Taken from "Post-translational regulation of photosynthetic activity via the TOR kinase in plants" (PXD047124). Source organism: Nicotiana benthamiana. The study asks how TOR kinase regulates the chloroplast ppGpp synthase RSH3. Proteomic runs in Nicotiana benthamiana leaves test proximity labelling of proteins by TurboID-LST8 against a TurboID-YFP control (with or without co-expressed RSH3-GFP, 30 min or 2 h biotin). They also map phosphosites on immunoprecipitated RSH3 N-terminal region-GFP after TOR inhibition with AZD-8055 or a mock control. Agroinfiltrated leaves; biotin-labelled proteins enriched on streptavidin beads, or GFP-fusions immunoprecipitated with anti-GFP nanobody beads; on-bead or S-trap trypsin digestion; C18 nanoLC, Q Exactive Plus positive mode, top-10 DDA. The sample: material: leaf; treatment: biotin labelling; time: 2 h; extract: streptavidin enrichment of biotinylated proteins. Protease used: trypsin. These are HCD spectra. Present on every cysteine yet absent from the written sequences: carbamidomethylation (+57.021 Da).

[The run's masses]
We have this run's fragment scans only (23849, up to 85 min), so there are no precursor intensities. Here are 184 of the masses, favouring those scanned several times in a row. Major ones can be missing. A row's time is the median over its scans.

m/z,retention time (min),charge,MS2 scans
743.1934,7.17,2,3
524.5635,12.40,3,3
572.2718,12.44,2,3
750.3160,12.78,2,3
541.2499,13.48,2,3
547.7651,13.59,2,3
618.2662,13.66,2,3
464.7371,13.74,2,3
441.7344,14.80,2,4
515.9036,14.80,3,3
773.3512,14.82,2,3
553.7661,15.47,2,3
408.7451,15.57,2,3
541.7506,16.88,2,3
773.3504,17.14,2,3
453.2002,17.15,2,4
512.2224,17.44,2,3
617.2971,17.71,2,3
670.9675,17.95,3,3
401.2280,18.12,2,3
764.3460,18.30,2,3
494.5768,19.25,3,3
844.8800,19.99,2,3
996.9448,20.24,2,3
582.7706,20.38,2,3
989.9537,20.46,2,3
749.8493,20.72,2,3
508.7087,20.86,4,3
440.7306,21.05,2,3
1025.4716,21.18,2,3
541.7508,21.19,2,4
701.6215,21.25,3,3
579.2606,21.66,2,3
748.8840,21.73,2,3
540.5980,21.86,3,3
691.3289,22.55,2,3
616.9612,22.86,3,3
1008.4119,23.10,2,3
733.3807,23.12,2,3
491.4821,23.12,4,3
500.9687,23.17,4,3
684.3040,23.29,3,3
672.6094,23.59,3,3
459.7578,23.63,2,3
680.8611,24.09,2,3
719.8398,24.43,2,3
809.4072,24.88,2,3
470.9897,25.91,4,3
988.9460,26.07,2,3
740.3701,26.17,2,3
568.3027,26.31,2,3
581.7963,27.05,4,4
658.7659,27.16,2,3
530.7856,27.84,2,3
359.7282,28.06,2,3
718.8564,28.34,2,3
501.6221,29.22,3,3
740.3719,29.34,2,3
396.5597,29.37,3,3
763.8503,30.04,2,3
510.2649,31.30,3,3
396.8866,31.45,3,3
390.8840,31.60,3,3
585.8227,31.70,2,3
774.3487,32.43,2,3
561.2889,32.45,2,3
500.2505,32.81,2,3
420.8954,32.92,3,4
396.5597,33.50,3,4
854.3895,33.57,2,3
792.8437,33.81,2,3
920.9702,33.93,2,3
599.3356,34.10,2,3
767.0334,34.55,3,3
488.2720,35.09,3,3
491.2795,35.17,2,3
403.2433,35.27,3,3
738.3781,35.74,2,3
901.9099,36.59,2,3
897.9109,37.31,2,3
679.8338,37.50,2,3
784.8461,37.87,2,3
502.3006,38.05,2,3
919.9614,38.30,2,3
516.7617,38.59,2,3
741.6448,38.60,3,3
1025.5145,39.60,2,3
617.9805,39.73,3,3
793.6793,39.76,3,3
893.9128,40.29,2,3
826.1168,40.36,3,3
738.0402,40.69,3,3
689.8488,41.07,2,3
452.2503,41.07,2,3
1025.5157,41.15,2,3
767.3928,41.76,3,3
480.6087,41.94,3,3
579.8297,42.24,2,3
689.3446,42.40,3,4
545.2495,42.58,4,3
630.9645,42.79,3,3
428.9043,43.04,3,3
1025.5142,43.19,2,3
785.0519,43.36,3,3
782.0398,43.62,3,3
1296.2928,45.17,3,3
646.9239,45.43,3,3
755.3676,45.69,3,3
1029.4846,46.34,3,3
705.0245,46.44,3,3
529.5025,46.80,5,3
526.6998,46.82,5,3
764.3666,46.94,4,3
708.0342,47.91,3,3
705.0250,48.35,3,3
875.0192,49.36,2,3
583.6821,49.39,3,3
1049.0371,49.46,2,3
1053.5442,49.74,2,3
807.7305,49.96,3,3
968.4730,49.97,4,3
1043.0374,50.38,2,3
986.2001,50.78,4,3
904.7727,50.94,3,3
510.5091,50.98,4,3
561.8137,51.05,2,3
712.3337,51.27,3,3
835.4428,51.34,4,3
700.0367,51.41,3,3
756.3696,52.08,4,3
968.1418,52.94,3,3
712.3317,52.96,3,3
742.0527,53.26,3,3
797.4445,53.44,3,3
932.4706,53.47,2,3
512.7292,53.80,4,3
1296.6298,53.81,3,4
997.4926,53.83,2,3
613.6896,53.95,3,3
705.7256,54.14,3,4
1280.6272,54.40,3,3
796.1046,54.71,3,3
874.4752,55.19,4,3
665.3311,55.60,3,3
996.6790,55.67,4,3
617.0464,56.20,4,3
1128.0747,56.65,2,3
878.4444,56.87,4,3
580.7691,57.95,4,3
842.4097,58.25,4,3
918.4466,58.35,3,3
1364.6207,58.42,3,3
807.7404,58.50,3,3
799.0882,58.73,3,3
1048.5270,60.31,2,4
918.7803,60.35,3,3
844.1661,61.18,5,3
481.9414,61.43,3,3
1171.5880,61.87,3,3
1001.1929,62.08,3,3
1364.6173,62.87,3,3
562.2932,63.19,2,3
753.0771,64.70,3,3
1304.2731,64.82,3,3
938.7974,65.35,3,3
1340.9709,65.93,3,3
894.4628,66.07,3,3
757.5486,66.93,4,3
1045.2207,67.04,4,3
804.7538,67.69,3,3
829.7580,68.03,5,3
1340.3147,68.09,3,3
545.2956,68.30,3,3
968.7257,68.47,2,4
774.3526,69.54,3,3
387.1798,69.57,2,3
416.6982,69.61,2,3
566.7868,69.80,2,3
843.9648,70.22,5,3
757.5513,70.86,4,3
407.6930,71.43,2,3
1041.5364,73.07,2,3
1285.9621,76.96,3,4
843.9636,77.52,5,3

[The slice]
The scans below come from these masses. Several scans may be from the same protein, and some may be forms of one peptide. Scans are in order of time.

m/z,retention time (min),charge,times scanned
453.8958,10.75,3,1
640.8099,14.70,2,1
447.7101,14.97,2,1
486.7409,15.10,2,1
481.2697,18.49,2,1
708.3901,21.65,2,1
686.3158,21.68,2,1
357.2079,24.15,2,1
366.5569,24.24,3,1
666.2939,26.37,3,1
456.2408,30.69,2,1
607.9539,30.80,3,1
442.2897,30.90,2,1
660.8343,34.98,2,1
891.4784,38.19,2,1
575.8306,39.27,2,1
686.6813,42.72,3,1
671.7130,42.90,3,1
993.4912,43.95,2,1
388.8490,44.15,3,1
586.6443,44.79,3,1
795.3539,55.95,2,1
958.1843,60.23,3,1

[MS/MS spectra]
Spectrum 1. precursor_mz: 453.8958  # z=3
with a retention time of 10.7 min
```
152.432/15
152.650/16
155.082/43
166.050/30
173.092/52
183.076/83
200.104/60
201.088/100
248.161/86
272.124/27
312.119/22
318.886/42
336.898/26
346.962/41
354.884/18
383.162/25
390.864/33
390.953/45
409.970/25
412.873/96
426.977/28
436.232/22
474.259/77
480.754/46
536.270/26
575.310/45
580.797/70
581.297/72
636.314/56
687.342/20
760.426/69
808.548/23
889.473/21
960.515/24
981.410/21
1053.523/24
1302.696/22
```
Peak labels: 201.088 -> int. AE | 248.161 -> y2 | 183.076 -> b2-NH3 | 474.259 -> y4 | 581.297 -> y11²⁺ M+1 | 580.797 -> y11²⁺ | 760.426 -> y7 | 200.104 -> b2 | 636.314 -> y12-NH3²⁺ | 173.092 -> int. AE-CO | 480.754 -> y9²⁺ | 575.310 -> y5 | 272.124 -> int. AEA | 536.270 -> y10-H2O²⁺ | 383.162 -> b4-NH3 | 960.515 -> y9 | 436.232 -> y8-H2O²⁺ | 889.473 -> y8
Proposed peptide: AQAEAEGKTPETK 99%
Protein: 60S ribosomal protein L7a (LOC104222388, A0A1U7VZX4, Nicotiana sylvestris)

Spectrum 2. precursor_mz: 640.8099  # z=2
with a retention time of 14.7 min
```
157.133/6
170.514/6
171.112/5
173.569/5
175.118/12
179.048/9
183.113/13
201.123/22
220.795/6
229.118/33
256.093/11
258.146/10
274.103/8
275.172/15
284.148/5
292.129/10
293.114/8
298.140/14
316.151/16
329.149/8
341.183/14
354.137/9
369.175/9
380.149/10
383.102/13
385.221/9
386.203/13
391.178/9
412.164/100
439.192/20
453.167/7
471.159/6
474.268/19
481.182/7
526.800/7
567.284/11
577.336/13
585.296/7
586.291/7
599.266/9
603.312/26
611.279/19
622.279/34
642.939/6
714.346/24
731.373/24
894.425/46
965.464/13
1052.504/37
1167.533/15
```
Peak labels: 894.425 -> y7 | 1052.504 -> y9 | 229.118 -> b2 | 603.312 -> y5 | 731.373 -> y6 | 714.346 -> y6-NH3 | 201.123 -> a2 | 474.268 -> y4 | 316.151 -> b3 | 1167.533 -> y10 | 275.172 -> y2 | 298.140 -> b3-H2O | 386.203 -> y3-NH3 | 965.464 -> y8 | 256.093 -> int. DSA-H2O | 258.146 -> y2-NH3 | 292.129 -> int. YQ | 369.175 -> b4-H2O | 385.221 -> y3-H2O | 329.149 -> int. QEA | 274.103 -> int. DSA | 585.296 -> y5-H2O | 586.291 -> y5-NH3
Proposed peptide: LDSAYQEAQQK 99%
Protein: YTH domain-containing family protein (LOC104216148, A0A1U7VRD4, Nicotiana sylvestris)

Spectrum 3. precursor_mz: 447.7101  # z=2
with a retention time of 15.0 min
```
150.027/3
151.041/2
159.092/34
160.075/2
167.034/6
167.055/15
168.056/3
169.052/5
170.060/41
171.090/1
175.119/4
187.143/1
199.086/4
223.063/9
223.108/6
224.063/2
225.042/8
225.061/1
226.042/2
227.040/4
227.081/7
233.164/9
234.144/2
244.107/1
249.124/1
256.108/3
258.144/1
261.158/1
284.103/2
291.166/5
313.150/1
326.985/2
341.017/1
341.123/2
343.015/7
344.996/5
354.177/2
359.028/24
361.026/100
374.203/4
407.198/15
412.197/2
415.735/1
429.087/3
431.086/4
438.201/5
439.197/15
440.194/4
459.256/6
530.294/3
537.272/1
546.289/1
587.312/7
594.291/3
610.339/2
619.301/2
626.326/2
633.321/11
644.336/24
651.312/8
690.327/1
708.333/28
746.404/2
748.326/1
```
Peak labels: 159.092 -> imm. W | 708.333 -> y8 | 644.336 -> y8-CH4SO | 439.197 -> p-NH3²⁺ | 651.312 -> y7 | 587.312 -> y7-CH4SO | 291.166 -> y3 | 438.201 -> y4 | 374.203 -> y4-CH4SO | 530.294 -> y6-CH4SO | 594.291 -> y6 | 234.144 -> y2 | 537.272 -> y5 | 690.327 -> y8-H2O | 244.107 -> b2
Proposed peptide: WGGGVM(ox)GSK 99%
Protein: 60S ribosomal protein L7a (LOC104222388, A0A1U7VZX4, Nicotiana sylvestris)

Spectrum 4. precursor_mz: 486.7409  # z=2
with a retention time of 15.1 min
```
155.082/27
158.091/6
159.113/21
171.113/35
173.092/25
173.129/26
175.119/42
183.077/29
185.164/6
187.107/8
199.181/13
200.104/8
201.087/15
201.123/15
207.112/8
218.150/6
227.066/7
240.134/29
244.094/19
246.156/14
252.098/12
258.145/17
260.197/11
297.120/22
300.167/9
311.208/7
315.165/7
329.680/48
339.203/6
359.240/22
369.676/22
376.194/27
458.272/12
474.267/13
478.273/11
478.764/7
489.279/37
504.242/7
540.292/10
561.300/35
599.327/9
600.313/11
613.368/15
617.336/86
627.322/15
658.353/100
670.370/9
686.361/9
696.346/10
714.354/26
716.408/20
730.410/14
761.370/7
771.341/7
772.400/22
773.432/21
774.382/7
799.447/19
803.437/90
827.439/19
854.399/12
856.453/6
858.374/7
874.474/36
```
Peak labels: 658.353 -> y6 | 329.680 -> y6²⁺ | 175.119 -> y1 | 561.300 -> y5 | 183.077 -> b2-H2O | 173.092 -> a2 | 772.400 -> y7 | 297.120 -> b3-H2O | 359.240 -> y3 | 201.087 -> b2 | 246.156 -> y2 | 474.267 -> y4 | 158.091 -> y1-NH3
Proposed peptide: EANPSDLAR 99%
Protein: Protein ECERIFERUM 26-like (LOC107761109, A0A1S3X442, Nicotiana tabacum)
Further peaks fit a co-eluting peptide: VASVQISNR/2 at m/z 487.27, with 171.113 -> b2 | 258.145 -> b3 | 376.194 -> y3 | 489.279 -> y4 | 617.336 -> y5 | 716.408 -> y6 | 803.437 -> y7 | 874.474 -> y8

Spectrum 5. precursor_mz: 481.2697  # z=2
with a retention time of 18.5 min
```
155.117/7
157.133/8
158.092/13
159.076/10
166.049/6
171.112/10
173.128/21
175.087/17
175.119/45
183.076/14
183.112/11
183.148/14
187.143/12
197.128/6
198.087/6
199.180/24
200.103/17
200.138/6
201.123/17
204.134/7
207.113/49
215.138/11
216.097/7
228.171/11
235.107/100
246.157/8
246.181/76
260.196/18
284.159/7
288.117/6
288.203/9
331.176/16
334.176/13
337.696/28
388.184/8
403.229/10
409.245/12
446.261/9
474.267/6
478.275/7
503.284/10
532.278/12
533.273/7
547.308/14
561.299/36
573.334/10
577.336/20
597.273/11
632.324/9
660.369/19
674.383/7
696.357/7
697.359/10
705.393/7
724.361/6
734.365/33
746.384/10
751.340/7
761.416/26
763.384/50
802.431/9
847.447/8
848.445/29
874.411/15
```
Peak labels: 175.119 -> y1 | 561.299 -> y5 | 848.445 -> y8 | 761.416 -> y7 | 173.128 -> a2 | 660.369 -> y6 | 201.123 -> b2 | 158.092 -> y1-NH3 | 183.112 -> b2-H2O | 288.203 -> y2 | 284.159 -> b3-H2O | 474.267 -> y4
Proposed peptide: ISTVSGELR 99%
Protein: Uncharacterized protein LOC104240752 isoform X1 (LOC104240752, A0A1U7Y570, Nicotiana sylvestris)

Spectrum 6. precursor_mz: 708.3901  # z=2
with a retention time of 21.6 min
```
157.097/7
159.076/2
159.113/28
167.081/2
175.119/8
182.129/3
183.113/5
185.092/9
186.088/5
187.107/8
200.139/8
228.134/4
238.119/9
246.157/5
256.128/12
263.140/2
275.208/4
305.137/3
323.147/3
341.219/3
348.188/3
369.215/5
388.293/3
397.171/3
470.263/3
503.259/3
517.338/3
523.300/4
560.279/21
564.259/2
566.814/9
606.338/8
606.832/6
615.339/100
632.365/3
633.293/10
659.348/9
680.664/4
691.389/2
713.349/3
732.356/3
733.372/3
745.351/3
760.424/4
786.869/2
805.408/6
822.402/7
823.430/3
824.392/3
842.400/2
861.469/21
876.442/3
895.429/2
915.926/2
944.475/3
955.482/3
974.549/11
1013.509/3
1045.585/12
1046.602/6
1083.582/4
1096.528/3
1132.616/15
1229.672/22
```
Peak labels: 615.339 -> y11²⁺ | 159.113 -> a2 | 1229.672 -> y11 | 861.469 -> y7 | 1132.616 -> y10 | 1045.585 -> y9 | 256.128 -> int. PSA | 974.549 -> y8 | 238.119 -> int. PSA-H2O | 566.814 -> y10²⁺ | 185.092 -> int. PS | 187.107 -> b2 | 606.338 -> y11-H2O²⁺ | 157.097 -> int. PS-CO | 606.832 -> y11-NH3²⁺ | 369.215 -> int. PSAL | 523.300 -> y9²⁺ | 275.208 -> y2 | 760.424 -> y6 | 632.365 -> y5 | 517.338 -> y4 | 388.293 -> y3 | 470.263 -> int. PSALT | 167.081 -> int. PS-H2O | 159.076 -> int. SA
Proposed peptide: SVPSALTQDELKK 99%
Protein: ribose-5-phosphate isomerase (LOC104221680, A0A1U7VT74, Nicotiana sylvestris)

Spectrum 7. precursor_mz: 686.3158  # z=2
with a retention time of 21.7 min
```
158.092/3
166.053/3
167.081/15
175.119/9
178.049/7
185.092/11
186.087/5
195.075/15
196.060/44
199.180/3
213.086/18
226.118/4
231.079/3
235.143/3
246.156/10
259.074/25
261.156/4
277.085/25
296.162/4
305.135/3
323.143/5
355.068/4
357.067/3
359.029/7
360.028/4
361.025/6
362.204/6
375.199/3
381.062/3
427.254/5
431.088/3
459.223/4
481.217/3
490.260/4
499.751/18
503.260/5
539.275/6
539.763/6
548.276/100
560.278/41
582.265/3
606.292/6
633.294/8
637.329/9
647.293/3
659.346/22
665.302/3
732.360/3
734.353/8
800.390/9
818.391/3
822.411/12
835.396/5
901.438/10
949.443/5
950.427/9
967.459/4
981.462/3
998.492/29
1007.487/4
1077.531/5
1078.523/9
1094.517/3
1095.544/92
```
Peak labels: 548.276 -> y9²⁺ | 1095.544 -> y9 | 998.492 -> y8 | 259.074 -> b2-H2O | 277.085 -> b2 | 213.086 -> b2-CH4SO | 499.751 -> y8²⁺ | 901.438 -> y7 | 637.329 -> y5 | 1078.523 -> y9-NH3 | 800.390 -> y6 | 734.353 -> int. PPTYFQ | 539.275 -> y9-H2O²⁺ | 606.292 -> int. PPTYF | 539.763 -> y9-NH3²⁺ | 362.204 -> y3 | 1077.531 -> y9-H2O | 261.156 -> y2 | 296.162 -> int. PPT | 490.260 -> y4 | 459.223 -> int. PPTY | 981.462 -> y8-NH3
Proposed peptide: EM(ox)PPTYFQTNK 99%
Protein: V-type proton ATPase subunit a (LOC107799704, A0A1S4AP74, Nicotiana tabacum)

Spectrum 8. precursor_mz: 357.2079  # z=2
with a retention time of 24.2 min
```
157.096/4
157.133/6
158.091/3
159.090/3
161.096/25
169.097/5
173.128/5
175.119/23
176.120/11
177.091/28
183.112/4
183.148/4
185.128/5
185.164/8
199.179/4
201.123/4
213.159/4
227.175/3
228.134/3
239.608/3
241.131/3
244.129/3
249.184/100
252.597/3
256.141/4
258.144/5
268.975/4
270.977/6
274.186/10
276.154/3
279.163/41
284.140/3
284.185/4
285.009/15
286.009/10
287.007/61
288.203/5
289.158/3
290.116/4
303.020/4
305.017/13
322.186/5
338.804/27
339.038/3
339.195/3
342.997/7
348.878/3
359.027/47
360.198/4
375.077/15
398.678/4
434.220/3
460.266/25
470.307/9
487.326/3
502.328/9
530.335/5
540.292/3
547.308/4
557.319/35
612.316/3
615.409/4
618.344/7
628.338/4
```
Peak labels: -
Proposed peptide: not identified

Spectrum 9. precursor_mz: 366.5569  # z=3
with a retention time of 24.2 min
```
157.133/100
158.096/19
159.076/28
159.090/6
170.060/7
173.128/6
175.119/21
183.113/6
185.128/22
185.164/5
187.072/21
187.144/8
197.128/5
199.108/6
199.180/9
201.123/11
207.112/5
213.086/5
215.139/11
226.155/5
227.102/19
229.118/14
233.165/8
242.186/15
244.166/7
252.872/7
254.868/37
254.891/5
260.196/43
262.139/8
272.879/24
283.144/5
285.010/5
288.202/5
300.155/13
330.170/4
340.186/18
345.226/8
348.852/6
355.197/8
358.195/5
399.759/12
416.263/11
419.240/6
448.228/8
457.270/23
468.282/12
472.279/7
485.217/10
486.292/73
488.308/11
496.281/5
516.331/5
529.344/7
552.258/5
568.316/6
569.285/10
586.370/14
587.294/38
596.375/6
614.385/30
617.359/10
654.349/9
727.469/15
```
Peak labels: 157.133 -> a2 | 486.292 -> y4 | 260.196 -> y2 | 614.385 -> y5 | 457.270 -> y8²⁺ | 185.128 -> b2 | 340.186 -> int. PEL | 727.469 -> y6 | 242.186 -> y2-H2O | 300.155 -> b3 | 468.282 -> y4-H2O | 399.759 -> y7²⁺ | 355.197 -> int. KPE | 596.375 -> y5-H2O
Proposed peptide: ALDALKPELK 99%
Protein: malate dehydrogenase (LOC104227965, A0A1U7WVE0, Nicotiana sylvestris)

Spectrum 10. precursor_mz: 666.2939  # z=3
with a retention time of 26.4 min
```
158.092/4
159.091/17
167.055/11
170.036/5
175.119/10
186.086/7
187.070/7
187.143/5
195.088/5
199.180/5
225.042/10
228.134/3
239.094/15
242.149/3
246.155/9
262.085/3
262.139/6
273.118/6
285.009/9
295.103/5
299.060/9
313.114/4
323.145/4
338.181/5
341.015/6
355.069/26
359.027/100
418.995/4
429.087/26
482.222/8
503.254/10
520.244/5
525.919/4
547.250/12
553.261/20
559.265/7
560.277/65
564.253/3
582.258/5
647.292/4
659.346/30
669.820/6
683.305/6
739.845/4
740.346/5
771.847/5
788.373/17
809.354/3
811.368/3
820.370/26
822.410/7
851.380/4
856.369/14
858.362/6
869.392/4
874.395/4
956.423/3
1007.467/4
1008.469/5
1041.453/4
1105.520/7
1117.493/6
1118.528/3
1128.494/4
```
Peak labels: 560.277 -> y9-NH3²⁺ | 820.370 -> y14²⁺ | 788.373 -> y14-CH4SO²⁺ | 175.119 -> y1 | 187.070 -> b2 | 669.820 -> y11²⁺ | 740.346 -> y13-CH4SO²⁺ M+1 | 771.847 -> y13²⁺ | 739.845 -> y13-CH4SO²⁺ | 158.092 -> y1-NH3 | 811.368 -> y14-H2O²⁺
Proposed peptide: ADGNPGM(ox)SDEEVRDFVSR 90%
Protein: D-glycerate 3-kinase, chloroplastic (LOC104239031, A0A1U7XQG9, Nicotiana sylvestris)

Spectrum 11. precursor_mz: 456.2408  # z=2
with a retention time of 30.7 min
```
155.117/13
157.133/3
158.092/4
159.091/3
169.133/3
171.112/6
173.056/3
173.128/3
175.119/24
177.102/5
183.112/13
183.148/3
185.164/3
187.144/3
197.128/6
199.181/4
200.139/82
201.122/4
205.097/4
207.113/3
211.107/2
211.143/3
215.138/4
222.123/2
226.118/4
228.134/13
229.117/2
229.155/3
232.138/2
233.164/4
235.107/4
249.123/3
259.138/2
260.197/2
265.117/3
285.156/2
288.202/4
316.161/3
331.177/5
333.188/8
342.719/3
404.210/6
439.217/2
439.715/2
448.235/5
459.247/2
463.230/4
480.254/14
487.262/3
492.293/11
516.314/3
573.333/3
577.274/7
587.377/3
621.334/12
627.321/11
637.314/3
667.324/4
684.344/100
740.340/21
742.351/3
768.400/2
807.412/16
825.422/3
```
Peak labels: 684.344 -> y6 | 200.139 -> a2 | 175.119 -> y1 | 480.254 -> y4 | 228.134 -> b2 | 627.321 -> y5 | 333.188 -> y3 | 171.112 -> int. IG | 177.102 -> int. GF-CO | 667.324 -> y6-NH3 | 463.230 -> y4-NH3 | 158.092 -> y1-NH3 | 205.097 -> int. GF | 316.161 -> y3-NH3 | 211.107 -> b2-NH3 | 259.138 -> y2-NH3 | 285.156 -> b3
Proposed peptide: NIGFFGTR 99%
Protein: Uncharacterized protein LOC104243765 isoform X1 (LOC104243765, A0A1U7XZB0, Nicotiana sylvestris)

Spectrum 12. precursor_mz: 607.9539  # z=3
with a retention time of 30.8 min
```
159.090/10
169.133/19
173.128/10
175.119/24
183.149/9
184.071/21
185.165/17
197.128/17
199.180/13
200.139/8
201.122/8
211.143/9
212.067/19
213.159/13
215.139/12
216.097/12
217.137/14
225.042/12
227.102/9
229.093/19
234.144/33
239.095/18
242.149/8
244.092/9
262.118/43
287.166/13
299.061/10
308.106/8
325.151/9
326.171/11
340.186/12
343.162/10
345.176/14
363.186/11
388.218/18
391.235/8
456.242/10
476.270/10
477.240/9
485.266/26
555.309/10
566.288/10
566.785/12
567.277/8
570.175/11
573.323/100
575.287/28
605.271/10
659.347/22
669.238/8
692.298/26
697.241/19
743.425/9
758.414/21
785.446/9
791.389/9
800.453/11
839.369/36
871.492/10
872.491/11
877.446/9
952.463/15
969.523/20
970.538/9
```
Peak labels: -
Proposed peptide: unidentified

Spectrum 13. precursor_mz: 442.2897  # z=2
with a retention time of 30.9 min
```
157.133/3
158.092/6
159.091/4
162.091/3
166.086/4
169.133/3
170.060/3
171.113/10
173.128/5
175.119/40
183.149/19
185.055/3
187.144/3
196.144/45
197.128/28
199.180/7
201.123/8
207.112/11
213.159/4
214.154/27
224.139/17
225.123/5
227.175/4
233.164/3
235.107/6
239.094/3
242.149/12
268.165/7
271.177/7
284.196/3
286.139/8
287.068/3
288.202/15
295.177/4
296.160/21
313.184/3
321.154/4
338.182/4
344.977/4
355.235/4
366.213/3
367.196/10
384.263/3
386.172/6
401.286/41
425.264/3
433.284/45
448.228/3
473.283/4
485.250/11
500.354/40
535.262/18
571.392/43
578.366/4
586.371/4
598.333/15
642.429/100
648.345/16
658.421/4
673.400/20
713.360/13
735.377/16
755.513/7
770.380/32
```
Peak labels: 642.429 -> y6 | 433.284 -> p-H2O²⁺ | 571.392 -> y5 | 401.286 -> y3 | 175.119 -> y1 | 500.354 -> y4 | 214.154 -> a2 | 296.160 -> b3-NH3 | 224.139 -> b2-H2O | 288.202 -> y2 | 242.149 -> b2 | 367.196 -> b4-NH3 | 755.513 -> y7 | 199.180 -> int. LL-CO | 271.177 -> y2-NH3 | 158.092 -> y1-NH3 | 225.123 -> b2-NH3 | 227.175 -> int. LL | 295.177 -> b3-H2O | 578.366 -> b6-H2O | 355.235 -> int. LAAV | 213.159 -> int. VL | 384.263 -> y3-NH3 | 366.213 -> b4-H2O | 284.196 -> int. AVL | 313.184 -> b3
Proposed peptide: QLAAVLLR 99%
Protein: Importin-4 (LOC104229122, A0A1U7WN55, Nicotiana sylvestris)
Further peaks fit a co-eluting peptide: LGDLFYR/2 at m/z 442.24, with 171.113 -> b2 | 286.139 -> b3 | 338.182 -> y2 | 485.250 -> y3 | 598.333 -> y4 | 713.360 -> y5 | 770.380 -> y6

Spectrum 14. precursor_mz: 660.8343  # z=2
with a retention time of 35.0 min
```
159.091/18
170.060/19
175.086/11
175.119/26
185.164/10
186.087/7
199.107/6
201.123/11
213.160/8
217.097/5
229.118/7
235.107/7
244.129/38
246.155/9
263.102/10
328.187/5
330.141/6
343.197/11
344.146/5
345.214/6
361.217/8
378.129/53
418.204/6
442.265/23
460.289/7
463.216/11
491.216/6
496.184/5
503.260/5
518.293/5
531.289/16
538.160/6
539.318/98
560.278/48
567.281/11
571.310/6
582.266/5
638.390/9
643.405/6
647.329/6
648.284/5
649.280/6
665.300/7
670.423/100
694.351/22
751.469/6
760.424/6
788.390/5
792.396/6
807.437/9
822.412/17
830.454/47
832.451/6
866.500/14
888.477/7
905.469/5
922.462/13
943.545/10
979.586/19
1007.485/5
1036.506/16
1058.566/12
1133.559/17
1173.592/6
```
Peak labels: 670.423 -> y6 | 378.129 -> b3 | 830.454 -> y7 | 175.119 -> y1 | 1058.566 -> y9 | 463.216 -> a4 | 943.545 -> y8 | 263.102 -> b2 | 361.217 -> y3 | 235.107 -> a2 | 460.289 -> y4 | 491.216 -> b4 | 1173.592 -> y10 | 344.146 -> int. DDL
Proposed peptide: FDDLCPIVSVR 99%
Protein: phenylalanine--tRNA ligase (LOC107808497, A0A1S4BI11, Nicotiana tabacum)
Further peaks fit a co-eluting peptide: SGVVLDLVPPPTK/2 at m/z 661.39, with 244.129 -> b3 | 343.197 -> b4 | 345.214 -> y3 | 442.265 -> y4 | 539.318 -> y5 | 571.310 -> b6 | 638.390 -> y6 | 751.469 -> y7 | 866.500 -> y8 | 979.586 -> y9

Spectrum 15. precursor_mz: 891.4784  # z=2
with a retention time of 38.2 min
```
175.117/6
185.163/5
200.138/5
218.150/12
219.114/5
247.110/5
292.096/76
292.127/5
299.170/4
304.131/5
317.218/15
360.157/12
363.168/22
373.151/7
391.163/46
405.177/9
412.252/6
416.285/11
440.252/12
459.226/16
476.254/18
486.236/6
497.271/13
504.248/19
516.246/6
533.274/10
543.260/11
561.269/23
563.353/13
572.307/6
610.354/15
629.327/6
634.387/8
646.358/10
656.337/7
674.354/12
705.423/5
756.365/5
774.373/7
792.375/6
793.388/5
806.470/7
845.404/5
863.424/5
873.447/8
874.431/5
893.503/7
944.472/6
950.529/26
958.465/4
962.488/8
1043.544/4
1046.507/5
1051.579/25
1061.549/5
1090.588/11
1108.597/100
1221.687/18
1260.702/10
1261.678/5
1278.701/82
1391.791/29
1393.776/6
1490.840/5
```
Peak labels: 1108.597 -> y12 | 1278.701 -> y14 | 292.096 -> b3 | 391.163 -> b4 | 1391.791 -> y15 | 950.529 -> y10 | 1051.579 -> y11 | 561.269 -> b6 | 363.168 -> a4 | 504.248 -> b5 | 1221.687 -> y13 | 476.254 -> a5 | 317.218 -> y3 | 610.354 -> b7-CH4SO | 497.271 -> b6-CH4SO | 563.353 -> y5 | 218.150 -> y2 | 440.252 -> b5-CH4SO | 674.354 -> b7 | 543.260 -> b6-H2O | 416.285 -> y4 | 1090.588 -> y12-H2O | 1260.702 -> y14-H2O | 533.274 -> a6 | 646.358 -> a7 | 634.387 -> y6 | 893.503 -> y9 | 656.337 -> b7-H2O | 373.151 -> b4-H2O | 806.470 -> y8 | 486.236 -> b5-H2O | 219.114 -> int. AF | 304.131 -> int. GM(ox)V | 705.423 -> y7 | 1261.678 -> y14-NH3 | 247.110 -> int. M(ox)V | 200.138 -> y2-H2O | 1490.840 -> y16 | 958.465 -> b11-H2O
Proposed peptide: SGM(ox)VLGLGTGSTAAFVVAK 99%
Protein: ribose-5-phosphate isomerase (LOC104221680, A0A1U7VT74, Nicotiana sylvestris)

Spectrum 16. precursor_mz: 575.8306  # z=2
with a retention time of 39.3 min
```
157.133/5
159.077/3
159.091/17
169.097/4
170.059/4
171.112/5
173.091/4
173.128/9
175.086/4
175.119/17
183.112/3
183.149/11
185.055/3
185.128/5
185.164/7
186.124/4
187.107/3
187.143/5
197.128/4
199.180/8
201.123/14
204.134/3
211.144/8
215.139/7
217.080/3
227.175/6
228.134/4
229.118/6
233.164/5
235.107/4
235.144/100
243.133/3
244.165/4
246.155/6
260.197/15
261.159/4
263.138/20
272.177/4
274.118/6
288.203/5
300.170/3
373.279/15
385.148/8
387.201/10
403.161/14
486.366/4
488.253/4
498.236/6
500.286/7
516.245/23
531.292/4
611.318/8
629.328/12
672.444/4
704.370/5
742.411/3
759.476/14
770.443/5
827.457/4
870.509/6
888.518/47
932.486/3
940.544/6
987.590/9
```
Peak labels: 235.144 -> a2 | 888.518 -> y7 | 516.245 -> int. ESWI | 263.138 -> b2 | 159.091 -> imm. W | 260.197 -> y2 | 373.279 -> y3 | 403.161 -> int. ESW | 201.123 -> int. VE-CO | 759.476 -> y6 | 387.201 -> int. SWI | 987.590 -> y8 | 199.180 -> int. II-CO | 385.148 -> int. ESW-H2O | 500.286 -> int. SWII | 274.118 -> int. SW | 229.118 -> int. VE | 870.509 -> y7-H2O | 227.175 -> int. II | 672.444 -> y5 | 486.366 -> y4 | 272.177 -> int. WI-CO | 300.170 -> int. WI | 217.080 -> int. ES
Proposed peptide: YVESWIIIK 99%
Protein: D-glycerate 3-kinase, chloroplastic (LOC104239031, A0A1U7XQG9, Nicotiana sylvestris)

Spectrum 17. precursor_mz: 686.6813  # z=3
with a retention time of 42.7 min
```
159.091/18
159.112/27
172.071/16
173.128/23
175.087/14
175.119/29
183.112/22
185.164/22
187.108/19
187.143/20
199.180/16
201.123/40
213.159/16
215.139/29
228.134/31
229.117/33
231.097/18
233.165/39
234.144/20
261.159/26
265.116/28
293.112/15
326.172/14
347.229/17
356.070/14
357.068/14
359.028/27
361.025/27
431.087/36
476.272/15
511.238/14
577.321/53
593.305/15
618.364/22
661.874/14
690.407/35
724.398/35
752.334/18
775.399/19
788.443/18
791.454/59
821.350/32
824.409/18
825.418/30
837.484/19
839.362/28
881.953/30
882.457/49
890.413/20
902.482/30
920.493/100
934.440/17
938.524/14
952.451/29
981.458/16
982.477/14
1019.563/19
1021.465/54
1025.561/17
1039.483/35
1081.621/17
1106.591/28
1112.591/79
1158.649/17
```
Peak labels: 920.493 -> y8 | 791.454 -> y7 | 1021.465 -> b11-H2O | 577.321 -> y5 | 1039.483 -> b11 | 690.407 -> y6 | 821.350 -> b9-H2O | 902.482 -> y8-H2O | 952.451 -> b10 | 1106.591 -> y10 | 839.362 -> b9 | 234.144 -> y2 | 1019.563 -> y9 | 752.334 -> b8 | 347.229 -> y3 | 934.440 -> b10-H2O | 172.071 -> b2 | 476.272 -> y4 | 511.238 -> b11-H2O²⁺
Proposed peptide: GNAGSHDLSLSVETLTELSK 99%
Protein: D-glycerate 3-kinase, chloroplastic (LOC104239031, A0A1U7XQG9, Nicotiana sylvestris)

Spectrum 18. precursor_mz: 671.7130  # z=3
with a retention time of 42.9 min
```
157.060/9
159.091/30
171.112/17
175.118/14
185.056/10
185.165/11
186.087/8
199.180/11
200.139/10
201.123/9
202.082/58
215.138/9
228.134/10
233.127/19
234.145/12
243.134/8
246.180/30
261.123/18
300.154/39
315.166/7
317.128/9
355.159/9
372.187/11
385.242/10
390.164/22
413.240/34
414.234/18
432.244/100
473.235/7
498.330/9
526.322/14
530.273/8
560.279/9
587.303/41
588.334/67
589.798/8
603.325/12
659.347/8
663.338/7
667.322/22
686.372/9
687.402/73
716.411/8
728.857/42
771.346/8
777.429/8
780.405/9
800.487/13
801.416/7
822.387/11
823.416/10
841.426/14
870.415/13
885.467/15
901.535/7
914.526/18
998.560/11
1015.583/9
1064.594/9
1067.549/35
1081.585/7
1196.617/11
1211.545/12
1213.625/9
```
Peak labels: 432.244 -> y4 | 687.402 -> y7 | 588.334 -> y6 | 300.154 -> b3 | 413.240 -> b4 | 414.234 -> y4-H2O | 914.526 -> y9 | 171.112 -> b2 | 885.467 -> b9 | 526.322 -> b5 | 800.487 -> y8 | 234.145 -> y2 | 1196.617 -> b12-NH3 | 998.560 -> b10 | 385.242 -> a4 | 200.139 -> int. NI-CO | 228.134 -> int. NI | 1015.583 -> y10 | 215.138 -> int. LT | 498.330 -> a5 | 1213.625 -> b12 | 201.123 -> int. IS | 243.134 -> int. EL | 186.087 -> int. GQ | 1081.585 -> b11-H2O
Proposed peptide: LGELISSGQLTNIVGVPTSK 80% / LGELLSSGQLTNIVGVPTSK 20%
Leucine and isoleucine cannot be told apart here.
Protein: ribose-5-phosphate isomerase (LOC104221680, A0A1U7VT74, Nicotiana sylvestris)
Further peaks fit a co-eluting peptide: SNLGWPYEPFHVPEDVK/3 at m/z 671.99, with 202.082 -> b2 | 246.180 -> y2 | 315.166 -> b3 | 372.187 -> b4 | 587.303 -> y5 | 686.372 -> y6 | 1067.549 -> y9

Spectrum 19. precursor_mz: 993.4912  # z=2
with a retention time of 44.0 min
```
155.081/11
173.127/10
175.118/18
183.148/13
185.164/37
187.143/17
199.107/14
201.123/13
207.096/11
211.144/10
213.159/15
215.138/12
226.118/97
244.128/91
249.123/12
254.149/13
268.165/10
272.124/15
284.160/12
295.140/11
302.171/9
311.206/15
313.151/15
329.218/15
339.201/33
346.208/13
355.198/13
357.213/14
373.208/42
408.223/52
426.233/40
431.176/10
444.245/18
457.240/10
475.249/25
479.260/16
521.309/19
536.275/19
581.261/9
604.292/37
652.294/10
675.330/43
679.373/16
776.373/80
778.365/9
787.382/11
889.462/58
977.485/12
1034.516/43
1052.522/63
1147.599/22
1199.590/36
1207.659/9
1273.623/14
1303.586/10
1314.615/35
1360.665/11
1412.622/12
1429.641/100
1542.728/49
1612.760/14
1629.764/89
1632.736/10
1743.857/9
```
Peak labels: 1429.641 -> y12 | 226.118 -> b3-H2O | 244.128 -> b3 | 1629.764 -> y14 | 776.373 -> y7 | 1052.522 -> y9 | 889.462 -> y8 | 1542.728 -> y13 | 1034.516 -> y9-H2O | 675.330 -> y6 | 373.208 -> int. ATLS | 426.233 -> b5-H2O | 604.292 -> y5 | 1199.590 -> y10 | 1314.615 -> y11 | 339.201 -> b4-H2O | 475.249 -> y4 | 444.245 -> b5 | 187.143 -> int. TL-CO | 329.218 -> a4 | 357.213 -> b4 | 346.208 -> y3 | 201.123 -> y2-NH3 | 215.138 -> int. TL | 1412.622 -> y12-NH3 | 284.160 -> int. TLS-H2O | 787.382 -> b8 | 457.240 -> y4-H2O | 431.176 -> int. SIDD | 302.171 -> int. TLS
Proposed peptide: AATLSIDDFYLTAEEQAK 99%
Protein: D-glycerate 3-kinase, chloroplastic (LOC104239031, A0A1U7XQG9, Nicotiana sylvestris)

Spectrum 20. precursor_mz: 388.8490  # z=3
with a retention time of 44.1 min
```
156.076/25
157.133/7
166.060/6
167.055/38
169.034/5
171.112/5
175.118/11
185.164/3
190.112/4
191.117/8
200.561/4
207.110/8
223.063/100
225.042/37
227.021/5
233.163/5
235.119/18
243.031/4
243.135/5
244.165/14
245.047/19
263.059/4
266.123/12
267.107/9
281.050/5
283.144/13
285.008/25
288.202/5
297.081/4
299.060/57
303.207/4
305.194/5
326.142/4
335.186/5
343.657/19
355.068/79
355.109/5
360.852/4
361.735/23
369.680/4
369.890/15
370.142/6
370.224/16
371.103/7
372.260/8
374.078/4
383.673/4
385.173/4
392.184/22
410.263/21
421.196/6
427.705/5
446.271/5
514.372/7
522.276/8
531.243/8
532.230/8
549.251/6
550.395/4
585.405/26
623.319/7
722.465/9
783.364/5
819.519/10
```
Peak labels: -
Proposed peptide: none found

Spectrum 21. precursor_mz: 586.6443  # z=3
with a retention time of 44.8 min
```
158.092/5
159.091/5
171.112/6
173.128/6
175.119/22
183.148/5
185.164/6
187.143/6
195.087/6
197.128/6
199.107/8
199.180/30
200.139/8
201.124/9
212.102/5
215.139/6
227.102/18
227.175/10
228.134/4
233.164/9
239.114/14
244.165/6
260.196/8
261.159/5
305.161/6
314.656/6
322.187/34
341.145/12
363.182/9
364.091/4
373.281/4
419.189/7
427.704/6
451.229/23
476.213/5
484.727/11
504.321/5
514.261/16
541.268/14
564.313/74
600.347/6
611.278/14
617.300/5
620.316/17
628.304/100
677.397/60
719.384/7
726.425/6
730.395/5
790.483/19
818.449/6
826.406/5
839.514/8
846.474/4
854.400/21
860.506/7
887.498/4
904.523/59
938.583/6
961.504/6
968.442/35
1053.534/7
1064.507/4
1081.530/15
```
Peak labels: 628.304 -> b5 | 564.313 -> y4 | 677.397 -> y5 | 904.523 -> y7 | 968.442 -> b8 | 322.187 -> y2 | 199.180 -> int. LL-CO | 451.229 -> y3 | 175.119 -> y1 | 854.400 -> b7 | 790.483 -> y6 | 227.102 -> int. PE | 514.261 -> b4 | 1081.530 -> b9 | 611.278 -> b5-NH3 | 541.268 -> b9²⁺ | 341.145 -> int. NPE | 484.727 -> b8²⁺ | 227.175 -> int. LL | 363.182 -> b6²⁺ | 199.107 -> int. PE-CO | 200.139 -> int. NL-CO | 1053.534 -> a9 | 419.189 -> b7-NH3²⁺ | 314.656 -> b5²⁺ | 305.161 -> y2-NH3 | 427.704 -> b7²⁺ | 158.092 -> y1-NH3 | 476.213 -> b8-NH3²⁺ | 826.406 -> a7 | 212.102 -> int. NP | 887.498 -> y7-NH3 | 228.134 -> int. NL | 1064.507 -> b9-NH3
Proposed peptide: LREDNPENLLLEFR 99%
Protein: D-glycerate 3-kinase, chloroplastic (LOC104239031, A0A1U7XQG9, Nicotiana sylvestris)

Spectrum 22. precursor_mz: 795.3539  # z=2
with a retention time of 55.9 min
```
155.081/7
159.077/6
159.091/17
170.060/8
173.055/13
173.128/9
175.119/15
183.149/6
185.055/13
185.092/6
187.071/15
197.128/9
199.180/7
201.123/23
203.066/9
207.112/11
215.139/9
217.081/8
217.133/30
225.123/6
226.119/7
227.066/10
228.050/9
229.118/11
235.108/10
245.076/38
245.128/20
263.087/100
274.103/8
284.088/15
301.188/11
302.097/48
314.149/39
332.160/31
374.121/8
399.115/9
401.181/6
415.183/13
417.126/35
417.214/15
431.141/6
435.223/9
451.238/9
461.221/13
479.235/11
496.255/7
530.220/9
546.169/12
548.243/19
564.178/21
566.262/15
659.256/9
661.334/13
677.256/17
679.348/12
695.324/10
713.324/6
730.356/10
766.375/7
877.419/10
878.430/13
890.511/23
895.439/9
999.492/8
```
Peak labels: 263.087 -> y2 | 302.097 -> int. DGE | 314.149 -> b3-H2O | 245.076 -> y2-H2O | 417.126 -> int. DGED | 332.160 -> b3 | 217.133 -> int. PF-CO | 201.123 -> int. SL | 564.178 -> y5 | 245.128 -> int. PF | 677.256 -> y6 | 187.071 -> int. GE | 566.262 -> b5 | 284.088 -> int. DGE-H2O | 415.183 -> int. IDGE | 173.055 -> int. DG | 461.221 -> b4-H2O | 679.348 -> int. PFSFSL | 546.169 -> y5-H2O | 207.112 -> a2 | 229.118 -> int. ID | 695.324 -> b6-H2O | 235.108 -> b2 | 173.128 -> int. SL-CO | 659.256 -> y6-H2O | 435.223 -> int. SFSL | 895.439 -> b8-H2O | 374.121 -> y3-H2O | 713.324 -> b6 | 159.077 -> int. GE-CO | 185.092 -> int. SP | 431.141 -> y4-H2O
Proposed peptide: FSPFSFSLIDGEDE 99%
Protein: V-type proton ATPase subunit a (LOC107799704, A0A1S4AP74, Nicotiana tabacum)

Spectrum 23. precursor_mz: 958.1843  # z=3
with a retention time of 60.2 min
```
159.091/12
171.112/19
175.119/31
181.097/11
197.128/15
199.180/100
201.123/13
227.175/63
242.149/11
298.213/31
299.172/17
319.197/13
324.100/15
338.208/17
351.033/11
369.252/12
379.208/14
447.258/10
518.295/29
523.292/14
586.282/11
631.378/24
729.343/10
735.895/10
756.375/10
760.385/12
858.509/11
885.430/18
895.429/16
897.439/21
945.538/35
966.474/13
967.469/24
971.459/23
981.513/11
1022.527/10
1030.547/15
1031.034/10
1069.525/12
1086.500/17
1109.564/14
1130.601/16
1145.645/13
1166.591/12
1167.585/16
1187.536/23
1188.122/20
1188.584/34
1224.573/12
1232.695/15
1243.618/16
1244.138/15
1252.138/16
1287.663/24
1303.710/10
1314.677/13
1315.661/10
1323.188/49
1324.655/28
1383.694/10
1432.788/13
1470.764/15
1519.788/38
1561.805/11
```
Peak labels: 199.180 -> a2 | 227.175 -> b2 | 1323.188 -> y26²⁺ | 945.538 -> y9 | 298.213 -> b3 | 518.295 -> y5 | 1287.663 -> y25²⁺ | 631.378 -> y6 | 1188.122 -> y23²⁺ | 1130.601 -> y22²⁺ | 1243.618 -> y24-NH3²⁺ | 1252.138 -> y24²⁺ | 1030.547 -> y20²⁺ | 1232.695 -> y12 | 1314.677 -> y26-NH3²⁺ | 1432.788 -> y14 | 319.197 -> y3 | 1145.645 -> y11 | 201.123 -> int. SL | 369.252 -> b4 | 858.509 -> y8 | 1561.805 -> y15 | 1303.710 -> y13 | 447.258 -> y4
Proposed peptide: LIAAQDSLVEAAKEEASSISNIIAQATK with an M+1 precursor 99%
Protein: AP complex subunit sigma (LOC107829888, A0A1S4DHJ9, Nicotiana tabacum)

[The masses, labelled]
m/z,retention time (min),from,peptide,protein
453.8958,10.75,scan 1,AQAEAEGKTPETK,60S ribosomal protein L7a (A0A1U7VZX4)
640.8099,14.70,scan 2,LDSAYQEAQQK,YTH domain-containing family protein (A0A1U7VRD4)
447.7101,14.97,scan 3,WGGGVM(ox)GSK,60S ribosomal protein L7a (A0A1U7VZX4)
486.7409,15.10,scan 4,EANPSDLAR,Protein ECERIFERUM 26-like (A0A1S3X442)
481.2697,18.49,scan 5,ISTVSGELR,Uncharacterized protein LOC104240752 isoform X1 (A0A1U7Y570)
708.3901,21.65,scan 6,SVPSALTQDELKK,ribose-5-phosphate isomerase (A0A1U7VT74)
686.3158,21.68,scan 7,EM(ox)PPTYFQTNK,V-type proton ATPase subunit a (A0A1S4AP74)
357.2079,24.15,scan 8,unknown,-
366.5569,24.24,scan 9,ALDALKPELK,malate dehydrogenase (A0A1U7WVE0)
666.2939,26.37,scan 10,ADGNPGM(ox)SDEEVRDFVSR,"D-glycerate 3-kinase, chloroplastic (A0A1U7XQG9)"
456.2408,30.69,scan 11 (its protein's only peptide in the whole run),NIGFFGTR,Uncharacterized protein LOC104243765 isoform X1 (A0A1U7XZB0) (rests on one peptide)
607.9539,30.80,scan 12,unknown,-
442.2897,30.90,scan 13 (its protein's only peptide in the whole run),QLAAVLLR,Importin-4 (A0A1U7WN55) (rests on one peptide)
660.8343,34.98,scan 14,FDDLCPIVSVR,phenylalanine--tRNA ligase (A0A1S4BI11)
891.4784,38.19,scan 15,SGM(ox)VLGLGTGSTAAFVVAK,ribose-5-phosphate isomerase (A0A1U7VT74)
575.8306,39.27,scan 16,YVESWIIIK,"D-glycerate 3-kinase, chloroplastic (A0A1U7XQG9)"
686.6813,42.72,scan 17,GNAGSHDLSLSVETLTELSK,"D-glycerate 3-kinase, chloroplastic (A0A1U7XQG9)"
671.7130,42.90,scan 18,LGELISSGQLTNIVGVPTSK (I or L uncertain),ribose-5-phosphate isomerase (A0A1U7VT74)
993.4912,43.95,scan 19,AATLSIDDFYLTAEEQAK,"D-glycerate 3-kinase, chloroplastic (A0A1U7XQG9)"
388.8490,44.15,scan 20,unknown,-
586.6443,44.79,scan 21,LREDNPENLLLEFR,"D-glycerate 3-kinase, chloroplastic (A0A1U7XQG9)"
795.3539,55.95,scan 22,FSPFSFSLIDGEDE,V-type proton ATPase subunit a (A0A1S4AP74)
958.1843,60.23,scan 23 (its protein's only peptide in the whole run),LIAAQDSLVEAAKEEASSISNIIAQATK with an M+1 precursor,AP complex subunit sigma (A0A1S4DHJ9) (rests on one peptide)

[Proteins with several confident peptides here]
- Scans 1 and 3: 2 peptides of 60S ribosomal protein L7a (LOC104222388, A0A1U7VZX4, Nicotiana sylvestris). These scans cover residues 111-123 and 229-237 of its 258 residues.
- Scans 6, 15 and 18: 3 peptides of ribose-5-phosphate isomerase (LOC104221680, A0A1U7VT74, Nicotiana sylvestris). These scans cover residues 48-60 and 72-110 of its 286 residues.
- Scans 7 and 22: 2 peptides of V-type proton ATPase subunit a (LOC107799704, A0A1S4AP74, Nicotiana tabacum). These scans cover residues 382-392 and 806-819 of its 819 residues.
- Scans 10, 16, 17, 19 and 21: 5 peptides of D-glycerate 3-kinase, chloroplastic (LOC104239031, A0A1U7XQG9, Nicotiana sylvestris). These scans cover residues 237-288, 369-377 and 397-414 of its 454 residues.